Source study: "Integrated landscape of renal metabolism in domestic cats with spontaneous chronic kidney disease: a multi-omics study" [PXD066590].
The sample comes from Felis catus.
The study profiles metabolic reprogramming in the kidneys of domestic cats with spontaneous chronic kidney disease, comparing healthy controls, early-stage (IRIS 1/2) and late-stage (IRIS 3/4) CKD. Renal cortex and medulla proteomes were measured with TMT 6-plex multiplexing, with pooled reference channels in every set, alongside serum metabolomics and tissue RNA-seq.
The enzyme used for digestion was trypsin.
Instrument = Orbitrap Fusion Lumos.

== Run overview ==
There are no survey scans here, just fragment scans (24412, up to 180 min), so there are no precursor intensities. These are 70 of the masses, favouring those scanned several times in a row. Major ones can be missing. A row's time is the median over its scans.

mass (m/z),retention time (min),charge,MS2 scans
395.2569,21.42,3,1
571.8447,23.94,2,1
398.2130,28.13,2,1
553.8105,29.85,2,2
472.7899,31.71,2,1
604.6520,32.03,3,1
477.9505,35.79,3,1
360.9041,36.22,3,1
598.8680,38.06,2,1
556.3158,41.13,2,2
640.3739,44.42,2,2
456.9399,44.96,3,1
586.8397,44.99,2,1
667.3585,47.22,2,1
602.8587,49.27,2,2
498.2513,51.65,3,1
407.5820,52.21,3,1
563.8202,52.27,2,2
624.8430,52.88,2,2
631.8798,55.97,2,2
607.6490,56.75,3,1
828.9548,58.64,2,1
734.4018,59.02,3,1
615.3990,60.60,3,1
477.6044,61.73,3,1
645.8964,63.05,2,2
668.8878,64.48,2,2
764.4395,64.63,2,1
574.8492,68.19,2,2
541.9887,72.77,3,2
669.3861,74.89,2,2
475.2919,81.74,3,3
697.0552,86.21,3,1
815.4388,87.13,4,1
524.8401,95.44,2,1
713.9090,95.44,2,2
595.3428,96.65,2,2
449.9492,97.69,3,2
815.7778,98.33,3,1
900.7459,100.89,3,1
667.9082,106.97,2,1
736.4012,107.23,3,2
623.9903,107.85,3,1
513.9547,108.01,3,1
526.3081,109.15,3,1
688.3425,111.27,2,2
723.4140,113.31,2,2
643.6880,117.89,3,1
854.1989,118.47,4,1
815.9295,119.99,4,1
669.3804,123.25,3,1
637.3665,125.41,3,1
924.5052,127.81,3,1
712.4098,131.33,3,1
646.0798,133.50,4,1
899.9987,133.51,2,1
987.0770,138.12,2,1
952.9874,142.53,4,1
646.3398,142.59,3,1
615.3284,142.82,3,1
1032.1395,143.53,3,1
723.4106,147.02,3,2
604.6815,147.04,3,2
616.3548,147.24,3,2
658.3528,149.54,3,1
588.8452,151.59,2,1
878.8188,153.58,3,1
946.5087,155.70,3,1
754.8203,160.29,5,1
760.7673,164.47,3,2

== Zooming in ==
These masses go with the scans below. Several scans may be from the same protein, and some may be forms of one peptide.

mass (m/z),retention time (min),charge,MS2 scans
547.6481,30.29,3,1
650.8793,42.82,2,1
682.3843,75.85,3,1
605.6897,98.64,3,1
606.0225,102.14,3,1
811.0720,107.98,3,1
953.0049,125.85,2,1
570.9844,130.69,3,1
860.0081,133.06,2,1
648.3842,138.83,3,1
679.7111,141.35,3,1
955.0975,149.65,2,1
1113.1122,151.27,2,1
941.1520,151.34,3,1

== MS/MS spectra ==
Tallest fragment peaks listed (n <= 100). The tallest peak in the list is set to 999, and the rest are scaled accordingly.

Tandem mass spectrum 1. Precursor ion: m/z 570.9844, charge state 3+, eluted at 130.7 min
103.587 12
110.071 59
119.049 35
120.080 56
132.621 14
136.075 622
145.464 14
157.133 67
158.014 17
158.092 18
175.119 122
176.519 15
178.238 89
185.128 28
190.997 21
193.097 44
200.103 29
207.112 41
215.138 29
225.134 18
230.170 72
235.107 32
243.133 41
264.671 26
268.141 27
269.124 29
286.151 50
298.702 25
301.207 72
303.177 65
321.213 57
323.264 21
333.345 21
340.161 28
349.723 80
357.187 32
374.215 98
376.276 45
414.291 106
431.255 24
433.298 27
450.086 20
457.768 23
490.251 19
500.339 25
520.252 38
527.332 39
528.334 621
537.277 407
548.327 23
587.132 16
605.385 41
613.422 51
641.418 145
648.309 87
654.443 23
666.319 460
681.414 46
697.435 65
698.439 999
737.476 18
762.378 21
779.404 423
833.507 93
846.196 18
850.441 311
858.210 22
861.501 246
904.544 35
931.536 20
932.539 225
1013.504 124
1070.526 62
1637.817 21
Proposed peptide: (tmt)-ALNLGYALEYAQR (almost certain)
From: Collagen type VI alpha 3 chain (COL6A3, A0ABI7X184)
Annotation:
Imm-Y	136.075
int AL-CO	157.133
y1-NH3	158.092
y1	175.119
int AL	185.128
int AQ	200.103
int YA-CO	207.112
int LE-CO	215.138
tag ion	230.170
int YA	235.107
int LE	243.133
y2-NH3	286.151
b1	301.207
y2	303.177
y3-NH3	357.187
y3	374.215
b2	414.291
a3	500.339
y4-NH3	520.252
b3	528.334
y4	537.277
a4	613.422
b4	641.418
y5-H2O	648.309
y5	666.319
b5-NH3	681.414
b5	698.439
y6-NH3	762.378
y6	779.404
a6	833.507
y7	850.441
b6	861.501
a7	904.544
b7	932.539
y8	1013.504
y9	1070.526

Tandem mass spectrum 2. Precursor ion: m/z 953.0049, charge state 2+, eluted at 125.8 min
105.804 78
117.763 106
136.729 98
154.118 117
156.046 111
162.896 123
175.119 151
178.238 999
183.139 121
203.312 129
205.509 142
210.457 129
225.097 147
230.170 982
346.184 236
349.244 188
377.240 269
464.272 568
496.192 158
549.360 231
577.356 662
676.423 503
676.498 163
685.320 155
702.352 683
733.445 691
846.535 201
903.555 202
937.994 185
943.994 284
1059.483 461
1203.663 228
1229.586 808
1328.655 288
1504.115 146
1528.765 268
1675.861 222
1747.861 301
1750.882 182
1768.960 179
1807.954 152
Proposed peptide: (tmt)-FSLVGIGGQDLNEGNR (almost certain)
From: Lymphocyte cytosolic protein 1 (LCP1, A0ABI7ZKA3)
Annotation:
y1	175.119
tag ion	230.170
y3	346.184
a1	349.244
b1	377.240
b2	464.272
a3	549.360
b3	577.356
b4	676.423
y6	702.352
b5	733.445
b6	846.535
b7	903.555
parent-H2O 2+	943.994
y10	1059.483
b10	1203.663
y12	1229.586
y13	1328.655
y15	1528.765

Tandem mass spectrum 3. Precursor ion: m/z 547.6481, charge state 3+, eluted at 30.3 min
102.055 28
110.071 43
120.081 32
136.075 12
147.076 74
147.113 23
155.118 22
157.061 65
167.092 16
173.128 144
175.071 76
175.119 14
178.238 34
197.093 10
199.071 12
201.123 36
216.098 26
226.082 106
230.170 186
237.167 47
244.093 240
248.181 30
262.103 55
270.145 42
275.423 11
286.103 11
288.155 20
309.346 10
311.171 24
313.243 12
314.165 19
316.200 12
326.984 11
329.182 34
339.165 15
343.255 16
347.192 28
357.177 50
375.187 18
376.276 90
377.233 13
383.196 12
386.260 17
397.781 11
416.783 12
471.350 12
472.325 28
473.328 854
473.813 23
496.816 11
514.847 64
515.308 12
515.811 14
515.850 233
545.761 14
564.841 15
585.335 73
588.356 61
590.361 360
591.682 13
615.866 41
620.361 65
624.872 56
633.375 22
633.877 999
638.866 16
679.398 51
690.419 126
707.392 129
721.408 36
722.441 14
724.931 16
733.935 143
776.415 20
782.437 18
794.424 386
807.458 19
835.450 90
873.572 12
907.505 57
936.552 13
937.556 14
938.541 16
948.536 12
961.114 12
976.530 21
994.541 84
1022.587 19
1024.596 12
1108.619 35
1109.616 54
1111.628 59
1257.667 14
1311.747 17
Proposed peptide: SSSISSFK(tmt)DPK(tmt) (almost certain)
From: Lymphocyte cytosolic protein 1 (LCP1, A0ABI7ZKA3)
Annotation:
Imm-F	120.081
a2	147.076
b2-H2O	157.061
int SI-CO	173.128
b2	175.071
int SI	201.123
tag ion	230.170
y2 2+	237.167
b3-H2O	244.093
b3	262.103
int SSI-H2O	270.145
int SSI	288.155
a4	347.192
b4-H2O	357.177
b4	375.187
y1	376.276
y2	473.328
y3	588.356
y6 2+	590.361
int FK(tmt)D	620.361
y7-H2O 2+	624.872
y7 2+	633.877
int SSFK(tmt)	679.398
y8 2+	690.419
int SFK(tmt)D	707.392
y9-H2O 2+	724.931
y9 2+	733.935

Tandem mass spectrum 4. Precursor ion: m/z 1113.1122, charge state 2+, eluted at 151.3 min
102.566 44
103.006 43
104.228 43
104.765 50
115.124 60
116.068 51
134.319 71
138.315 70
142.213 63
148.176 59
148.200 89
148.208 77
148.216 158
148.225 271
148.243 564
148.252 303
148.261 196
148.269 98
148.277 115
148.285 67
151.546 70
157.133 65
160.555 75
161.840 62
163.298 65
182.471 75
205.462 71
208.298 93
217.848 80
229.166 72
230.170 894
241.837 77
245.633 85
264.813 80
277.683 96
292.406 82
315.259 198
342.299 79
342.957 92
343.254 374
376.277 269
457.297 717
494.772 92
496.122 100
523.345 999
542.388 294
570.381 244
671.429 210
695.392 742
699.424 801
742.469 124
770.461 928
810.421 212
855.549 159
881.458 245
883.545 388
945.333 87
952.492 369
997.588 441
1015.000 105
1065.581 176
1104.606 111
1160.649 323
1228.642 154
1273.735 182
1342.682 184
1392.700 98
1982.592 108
Proposed peptide: (tmt)-LNLEAINYLAADGDFK(tmt) (almost certain)
From: Galectin (LGALS1, A0ABI8A288)
Annotation:
tag ion	230.170
a1	315.259
b1	343.254
y1	376.277
b2	457.297
y2	523.345
a3	542.388
b3	570.381
a4	671.429
y4	695.392
b4	699.424
a5	742.469
b5	770.461
y5	810.421
a6	855.549
y6	881.458
b6	883.545
y7	952.492
b7	997.588
y8	1065.581
parent-NH3 2+	1104.606
b8	1160.649
y9	1228.642
b9	1273.735
y10	1342.682

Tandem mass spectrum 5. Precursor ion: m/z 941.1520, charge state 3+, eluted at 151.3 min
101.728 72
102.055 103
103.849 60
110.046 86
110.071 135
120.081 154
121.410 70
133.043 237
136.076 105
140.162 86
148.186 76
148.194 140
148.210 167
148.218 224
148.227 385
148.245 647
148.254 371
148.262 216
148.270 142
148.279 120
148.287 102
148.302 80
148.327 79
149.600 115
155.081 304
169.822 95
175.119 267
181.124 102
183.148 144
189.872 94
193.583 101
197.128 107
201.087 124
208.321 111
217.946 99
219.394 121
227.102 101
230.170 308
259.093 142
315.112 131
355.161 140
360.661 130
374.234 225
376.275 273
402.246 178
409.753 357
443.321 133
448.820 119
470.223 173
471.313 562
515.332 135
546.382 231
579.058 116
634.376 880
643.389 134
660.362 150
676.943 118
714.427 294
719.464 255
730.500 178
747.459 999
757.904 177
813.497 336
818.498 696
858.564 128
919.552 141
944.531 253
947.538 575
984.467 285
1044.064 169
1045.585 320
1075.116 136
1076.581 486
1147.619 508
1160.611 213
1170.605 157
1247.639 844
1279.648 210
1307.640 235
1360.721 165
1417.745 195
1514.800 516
Proposed peptide: (tmt)-GAIYLAEEAC(cam)PGISDTMVAQLVQR (almost certain)
From: non-specific serine/threonine protein kinase (STK24, A0ABI7YMS3)
Annotation:
Imm-E	102.055
Imm-C(cam)	133.043
Imm-Y	136.076
int PG	155.081
y1	175.119
int AE	201.087
tag ion	230.170
int EE	259.093
int C(cam)PG	315.112
y3	402.246
a3	443.321
int PGISD	470.223
b3	471.313
y4	515.332
b4	634.376
y5	643.389
y6	714.427
a5	719.464
b5	747.459
y14 2+	757.904
y7	813.497
b6	818.498
y8	944.531
b7	947.538
y9	1045.585
b8	1076.581
b9	1147.619
y10	1160.611
y11	1247.639
a10	1279.648
b10	1307.640
y12	1360.721
y13	1417.745
y14	1514.800
Another precursor seems to contribute: (tmt)-MGEIVGLDGSIAVTLAAHQAIGLK(tmt) [z=3] - y1 376.275, y3 546.382, b4 660.362, y5 730.500, y6 858.564

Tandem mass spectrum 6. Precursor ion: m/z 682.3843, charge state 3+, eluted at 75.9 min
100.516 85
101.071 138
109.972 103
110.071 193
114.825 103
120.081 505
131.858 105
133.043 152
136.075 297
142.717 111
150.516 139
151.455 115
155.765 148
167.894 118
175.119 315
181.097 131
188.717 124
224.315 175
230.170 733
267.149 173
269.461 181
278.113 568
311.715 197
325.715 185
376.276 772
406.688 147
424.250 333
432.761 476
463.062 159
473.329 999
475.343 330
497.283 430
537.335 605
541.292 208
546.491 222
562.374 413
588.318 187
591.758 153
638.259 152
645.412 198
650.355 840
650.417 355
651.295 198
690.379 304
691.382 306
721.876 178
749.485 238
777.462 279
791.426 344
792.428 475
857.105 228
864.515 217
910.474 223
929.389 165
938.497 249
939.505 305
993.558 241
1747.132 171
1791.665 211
Proposed peptide: (tmt)-GHIIVDEFQNTSVK(tmt) (almost certain)
From: Glutathione-disulfide reductase (A0ABI7YTM7)
Annotation:
Imm-Q	101.071
Imm-H	110.071
Imm-F	120.081
tag ion	230.170
b4 2+	325.715
y1	376.276
b2	424.250
b6 2+	432.761
y2	475.343
b7 2+	497.283
b3	537.335
y3	562.374
y4-H2O	645.412
b4	650.417
b5	749.485
y5	777.462
b6	864.515
b7	993.558

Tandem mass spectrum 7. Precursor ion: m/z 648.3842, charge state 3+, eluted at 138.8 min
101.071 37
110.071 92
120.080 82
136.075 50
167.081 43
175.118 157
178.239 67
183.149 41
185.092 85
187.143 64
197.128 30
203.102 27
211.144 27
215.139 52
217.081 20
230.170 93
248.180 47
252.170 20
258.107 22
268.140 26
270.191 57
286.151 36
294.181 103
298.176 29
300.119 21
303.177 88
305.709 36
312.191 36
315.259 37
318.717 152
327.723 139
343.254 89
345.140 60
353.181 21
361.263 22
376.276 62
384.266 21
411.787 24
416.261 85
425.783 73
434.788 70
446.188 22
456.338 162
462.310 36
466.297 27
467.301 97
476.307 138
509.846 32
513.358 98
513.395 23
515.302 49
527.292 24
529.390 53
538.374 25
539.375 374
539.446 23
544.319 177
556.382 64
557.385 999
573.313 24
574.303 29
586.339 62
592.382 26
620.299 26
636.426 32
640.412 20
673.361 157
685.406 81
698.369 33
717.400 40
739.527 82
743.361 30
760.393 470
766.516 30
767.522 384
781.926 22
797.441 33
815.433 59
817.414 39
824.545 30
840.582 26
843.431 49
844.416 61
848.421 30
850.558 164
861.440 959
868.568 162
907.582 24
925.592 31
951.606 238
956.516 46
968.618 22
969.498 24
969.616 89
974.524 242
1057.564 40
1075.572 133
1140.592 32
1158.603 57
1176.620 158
Proposed peptide: (tmt)-LLTPITTLTSEQIQR (almost certain)
From: Collagen type VI alpha 3 chain (COL6A3, A0ABI7X184)
Annotation:
Imm-Q	101.071
y1	175.118
int PI-CO	183.149
int TT-H2O	185.092
int LT-CO	187.143
int LT-H2O	197.128
int TT	203.102
int PI	211.144
int LT	215.139
int SE	217.081
tag ion	230.170
int EQ	258.107
y2-NH3	286.151
int LTP-H2O	294.181
y2	303.177
int LTP	312.191
a1	315.259
b1	343.254
int SEQ	345.140
y3	416.261
int TSEQ	446.188
b2	456.338
y4-NH3	527.292
a3	529.390
b3-H2O	539.375
y4	544.319
b3	557.385
b4-H2O	636.426
y5	673.361
a5	739.527
y6-NH3	743.361
y6	760.393
b5	767.522
y7-H2O	843.431
y7-NH3	844.416
b6-H2O	850.558
y7	861.440
b6	868.568
b7-H2O	951.606
y8-H2O	956.516
b7	969.616
y8	974.524
y9-H2O	1057.564
y9	1075.572
y10-H2O	1158.603
y10	1176.620

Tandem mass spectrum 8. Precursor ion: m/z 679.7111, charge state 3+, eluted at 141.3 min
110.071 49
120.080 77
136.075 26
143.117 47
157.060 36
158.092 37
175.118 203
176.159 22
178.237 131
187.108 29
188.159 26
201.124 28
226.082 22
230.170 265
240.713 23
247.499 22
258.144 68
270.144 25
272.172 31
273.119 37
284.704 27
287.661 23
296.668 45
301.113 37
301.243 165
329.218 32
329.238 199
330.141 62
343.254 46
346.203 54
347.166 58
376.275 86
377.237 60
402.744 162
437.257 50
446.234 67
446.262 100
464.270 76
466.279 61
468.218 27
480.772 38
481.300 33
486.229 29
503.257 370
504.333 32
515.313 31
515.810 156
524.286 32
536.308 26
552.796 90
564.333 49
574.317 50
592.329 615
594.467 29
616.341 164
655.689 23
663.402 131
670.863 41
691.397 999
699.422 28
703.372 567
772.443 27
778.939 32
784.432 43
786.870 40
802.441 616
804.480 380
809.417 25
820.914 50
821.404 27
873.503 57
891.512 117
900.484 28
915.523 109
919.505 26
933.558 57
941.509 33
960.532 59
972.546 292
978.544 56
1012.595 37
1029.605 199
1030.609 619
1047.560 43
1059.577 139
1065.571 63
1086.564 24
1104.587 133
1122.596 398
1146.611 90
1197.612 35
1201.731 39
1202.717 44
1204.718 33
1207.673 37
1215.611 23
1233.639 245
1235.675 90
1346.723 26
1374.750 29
Proposed peptide: (tmt)-FSQVISSSGIVSLGVGDR (almost certain)
From: Collagen type VI alpha 3 chain (COL6A3, A0ABI7X184)
Annotation:
Imm-F	120.080
y1-NH3	158.092
y1	175.118
int VS	187.108
int IS	201.124
tag ion	230.170
int SGI	258.144
y2-NH3	273.119
y3-NH3	330.141
y3	347.166
b1	377.237
y4	446.234
b2-H2O	446.262
b2	464.270
y5-NH3	486.229
y5	503.257
a3	564.333
b3-H2O	574.317
b3	592.329
y6	616.341
a4	663.402
b4	691.397
y7	703.372
y8-H2O	784.432
y8	802.441
b5	804.480
b6-H2O	873.503
b6	891.512
y9	915.523
b7-H2O	960.532
y10	972.546
b7	978.544
b8-H2O	1047.560
y11	1059.577
b8	1065.571
b9-H2O	1104.587
b9	1122.596
y12	1146.611
y13	1233.639
b10	1235.675
y14	1346.723

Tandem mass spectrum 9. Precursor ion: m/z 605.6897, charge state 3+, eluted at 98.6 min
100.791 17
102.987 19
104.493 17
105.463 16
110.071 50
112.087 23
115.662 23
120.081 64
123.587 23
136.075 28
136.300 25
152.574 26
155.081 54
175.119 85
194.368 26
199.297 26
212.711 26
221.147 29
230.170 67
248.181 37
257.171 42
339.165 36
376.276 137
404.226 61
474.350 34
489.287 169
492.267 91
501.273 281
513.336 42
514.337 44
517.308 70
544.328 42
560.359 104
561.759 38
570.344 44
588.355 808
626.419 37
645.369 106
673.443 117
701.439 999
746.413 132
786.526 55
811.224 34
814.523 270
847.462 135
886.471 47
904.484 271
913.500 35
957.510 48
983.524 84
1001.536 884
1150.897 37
Proposed peptide: (tmt)-TGTVLIPGTTQLTQR (almost certain)
From: medium-chain acyl-CoA ligase (ACSM3, A0ABI7Z0V5)
Annotation:
Imm-R-NH3	112.087
int PG	155.081
y1	175.119
tag ion	230.170
y3	404.226
b3	489.287
y9-H2O 2+	492.267
y9 2+	501.273
y4	517.308
a4	560.359
b4-H2O	570.344
b4	588.355
y5	645.369
a5	673.443
b5	701.439
y6	746.413
a6	786.526
b6	814.523
y7	847.462
y8-H2O	886.471
y8	904.484
y9-H2O	983.524
y9	1001.536

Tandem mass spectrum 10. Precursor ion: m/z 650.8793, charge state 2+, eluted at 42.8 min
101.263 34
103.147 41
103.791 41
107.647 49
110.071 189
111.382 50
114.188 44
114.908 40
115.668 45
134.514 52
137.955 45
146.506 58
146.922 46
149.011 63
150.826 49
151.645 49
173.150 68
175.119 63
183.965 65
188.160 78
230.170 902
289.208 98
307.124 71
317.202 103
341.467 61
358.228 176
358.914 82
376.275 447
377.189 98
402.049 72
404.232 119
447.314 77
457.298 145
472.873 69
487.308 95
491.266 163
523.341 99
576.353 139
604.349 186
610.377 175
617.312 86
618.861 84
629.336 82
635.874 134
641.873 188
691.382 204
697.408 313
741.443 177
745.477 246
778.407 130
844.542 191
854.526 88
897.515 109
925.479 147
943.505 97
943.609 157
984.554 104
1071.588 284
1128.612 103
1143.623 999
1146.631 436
Proposed peptide: (tmt)-SSSISSFK(tmt) (almost certain)
From: Lymphocyte cytosolic protein 1 (LCP1, A0ABI7ZKA3)
Annotation:
tag ion	230.170
a1	289.208
b1	317.202
y1	376.275
b2	404.232
b3	491.266
y2	523.341
a4	576.353
b4	604.349
y3	610.377
parent-H2O 2+	641.873
b5	691.382
y4	697.408
b6	778.407
y6	897.515
b7	925.479
y7	984.554

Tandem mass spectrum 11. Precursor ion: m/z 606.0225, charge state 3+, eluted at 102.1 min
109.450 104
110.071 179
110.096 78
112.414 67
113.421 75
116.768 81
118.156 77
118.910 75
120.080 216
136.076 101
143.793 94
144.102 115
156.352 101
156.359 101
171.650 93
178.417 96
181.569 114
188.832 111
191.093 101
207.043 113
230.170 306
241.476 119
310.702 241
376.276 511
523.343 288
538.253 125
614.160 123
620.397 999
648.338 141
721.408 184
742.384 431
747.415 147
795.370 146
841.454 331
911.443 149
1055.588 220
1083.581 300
Proposed peptide: RVAEGTQVLELPFK(tmt) (highly likely)
From: Serpin family C member 1 (SERPINC1, A0ABI7WBH0)
Annotation:
b2-NH3 2+	120.080
tag ion	230.170
y3 2+	310.702
y1	376.276
y2	523.343
y3	620.397
b7	742.384
b8	841.454
a10	1055.588
b10	1083.581

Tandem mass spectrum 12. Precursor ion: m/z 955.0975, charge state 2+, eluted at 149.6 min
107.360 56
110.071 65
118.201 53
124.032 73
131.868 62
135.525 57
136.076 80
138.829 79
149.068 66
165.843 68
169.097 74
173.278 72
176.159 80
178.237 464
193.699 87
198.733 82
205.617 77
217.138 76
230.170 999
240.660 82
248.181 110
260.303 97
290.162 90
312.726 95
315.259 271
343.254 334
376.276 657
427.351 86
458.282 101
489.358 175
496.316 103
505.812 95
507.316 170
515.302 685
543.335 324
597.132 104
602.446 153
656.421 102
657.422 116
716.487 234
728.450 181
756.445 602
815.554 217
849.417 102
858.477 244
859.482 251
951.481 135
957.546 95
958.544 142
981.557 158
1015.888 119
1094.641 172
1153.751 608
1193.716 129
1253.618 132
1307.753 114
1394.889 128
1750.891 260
Proposed peptide: (tmt)-IGDLQPQIVNLLK(tmt) (almost certain)
From: Collagen type VI alpha 3 chain (COL6A3, A0ABI7X184)
Annotation:
tag ion	230.170
a1	315.259
b1	343.254
y1	376.276
y2	489.358
b3	515.302
y3	602.446
y4	716.487
a5	728.450
b5	756.445
y5	815.554
b7	981.557
b8	1094.641
y8	1153.751
b9	1193.716
b10	1307.753
y10	1394.889

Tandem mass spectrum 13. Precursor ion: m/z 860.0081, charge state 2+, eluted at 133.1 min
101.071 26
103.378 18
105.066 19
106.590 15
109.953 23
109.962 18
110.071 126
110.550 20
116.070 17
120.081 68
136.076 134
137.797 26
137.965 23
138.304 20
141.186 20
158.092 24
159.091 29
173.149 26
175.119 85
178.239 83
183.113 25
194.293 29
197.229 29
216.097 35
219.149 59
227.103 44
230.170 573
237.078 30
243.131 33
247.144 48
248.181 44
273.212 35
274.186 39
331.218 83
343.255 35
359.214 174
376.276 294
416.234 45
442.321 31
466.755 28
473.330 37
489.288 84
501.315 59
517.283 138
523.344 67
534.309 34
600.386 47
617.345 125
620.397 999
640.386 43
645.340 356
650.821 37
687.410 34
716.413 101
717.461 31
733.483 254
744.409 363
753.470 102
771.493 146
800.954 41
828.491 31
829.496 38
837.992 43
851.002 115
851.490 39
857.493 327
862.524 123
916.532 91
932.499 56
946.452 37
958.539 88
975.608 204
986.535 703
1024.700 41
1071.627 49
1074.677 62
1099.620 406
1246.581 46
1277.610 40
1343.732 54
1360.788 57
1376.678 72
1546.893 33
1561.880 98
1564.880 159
Against scan 11, the neutral mass is about 97.04 Da lighter. Recurring here: that scan's y1, y2 and y3. Shifted by that mass: that scan's b7 to 645.340 (b4 here), b8 to 744.409 (b5 here), b10 to 986.535 (b7 here).
Proposed peptide: (tmt)-EGTQVLELPFK(tmt) (almost certain)
From: Serpin family C member 1 (SERPINC1, A0ABI7WBH0)
Annotation:
Imm-Q	101.071
Imm-F	120.081
tag ion	230.170
a1	331.218
b1	359.214
y1	376.276
b2	416.234
a3	489.288
b3	517.283
y2	523.344
a4	617.345
y3	620.397
b4	645.340
a5	716.413
y4	733.483
b5	744.409
a6	829.496
parent-H2O 2+	851.002
parent-NH3 2+	851.490
b6	857.493
y5	862.524
a7	958.539
y6	975.608
b7	986.535
a8	1071.627
y7	1074.677
b8	1099.620
b10	1343.732

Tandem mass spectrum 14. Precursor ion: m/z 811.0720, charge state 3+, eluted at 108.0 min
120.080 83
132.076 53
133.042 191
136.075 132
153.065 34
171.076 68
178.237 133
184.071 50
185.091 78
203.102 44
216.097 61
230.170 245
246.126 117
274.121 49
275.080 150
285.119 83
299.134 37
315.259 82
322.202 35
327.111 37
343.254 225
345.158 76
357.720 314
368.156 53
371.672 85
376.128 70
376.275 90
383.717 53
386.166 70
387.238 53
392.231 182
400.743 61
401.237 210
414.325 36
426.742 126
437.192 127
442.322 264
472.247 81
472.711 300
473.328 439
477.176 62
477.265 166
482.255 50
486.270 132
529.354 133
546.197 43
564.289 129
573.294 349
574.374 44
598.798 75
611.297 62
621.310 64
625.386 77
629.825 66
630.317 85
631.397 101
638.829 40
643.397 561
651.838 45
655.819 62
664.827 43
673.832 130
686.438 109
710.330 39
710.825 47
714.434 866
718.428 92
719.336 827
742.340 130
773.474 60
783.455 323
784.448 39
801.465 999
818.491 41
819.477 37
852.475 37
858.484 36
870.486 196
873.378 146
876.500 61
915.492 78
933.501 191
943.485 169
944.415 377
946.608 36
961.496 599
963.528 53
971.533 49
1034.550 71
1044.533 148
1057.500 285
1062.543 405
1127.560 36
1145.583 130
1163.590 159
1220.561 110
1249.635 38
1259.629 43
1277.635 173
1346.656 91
Proposed peptide: (tmt)-HDEMMAIYFTSGTSGTPK(tmt) (almost certain)
From: medium-chain acyl-CoA ligase (ACSM3, A0ABI7Z0V5)
Annotation:
Imm-F	120.080
Imm-Y	136.075
tag ion	230.170
b4 2+	371.672
y1	376.275
y6-H2O 2+	401.237
b5 2+	437.192
b6 2+	472.711
y2	473.328
b2	482.255
y3	574.374
b3	611.297
y4	631.397
y5	718.428
b4	742.340
y6-H2O	801.465
y6	819.477
y7-H2O	858.484
b5	873.378
y7	876.500
b6	944.415
y8	963.528
b7	1057.500
b8	1220.561

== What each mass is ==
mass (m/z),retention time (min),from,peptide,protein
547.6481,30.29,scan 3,SSSISSFK(tmt)DPK(tmt),LCP1
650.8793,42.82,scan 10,(tmt)-SSSISSFK(tmt),LCP1
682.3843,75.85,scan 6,(tmt)-GHIIVDEFQNTSVK(tmt),Glutathione-disulfide reductase (A0ABI7YTM7)
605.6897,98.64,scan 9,(tmt)-TGTVLIPGTTQLTQR,ACSM3
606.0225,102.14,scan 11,RVAEGTQVLELPFK(tmt),SERPINC1
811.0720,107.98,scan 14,(tmt)-HDEMMAIYFTSGTSGTPK(tmt),ACSM3
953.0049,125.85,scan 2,(tmt)-FSLVGIGGQDLNEGNR,LCP1
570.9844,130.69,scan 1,(tmt)-ALNLGYALEYAQR,COL6A3
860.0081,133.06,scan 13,(tmt)-EGTQVLELPFK(tmt),SERPINC1
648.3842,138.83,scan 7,(tmt)-LLTPITTLTSEQIQR,COL6A3
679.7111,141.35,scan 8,(tmt)-FSQVISSSGIVSLGVGDR,COL6A3
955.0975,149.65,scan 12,(tmt)-IGDLQPQIVNLLK(tmt),COL6A3
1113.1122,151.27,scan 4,(tmt)-LNLEAINYLAADGDFK(tmt),LGALS1
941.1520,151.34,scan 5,(tmt)-GAIYLAEEAC(cam)PGISDTMVAQLVQR,STK24

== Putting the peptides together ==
- Scans 1, 7, 8 and 12: 4 peptides of Collagen type VI alpha 3 chain (COL6A3, A0ABI7X184). These scans cover residues 707-719, 796-808, 1198-1212 and 1353-1370 of its 2972 residues.
- Scans 2, 3 and 10: 3 peptides of Lymphocyte cytosolic protein 1 (LCP1, A0ABI7ZKA3). These scans cover residues 597-612 and 659-669 of its 751 residues.
- Scans 9 and 14: 2 peptides of medium-chain acyl-CoA ligase (ACSM3, A0ABI7Z0V5). These scans cover residues 143-157 and 226-243 of its 586 residues.
- Scans 11 and 13: 2 peptides of Serpin family C member 1 (SERPINC1, A0ABI7WBH0). These scans cover residues 294-307 of its 449 residues.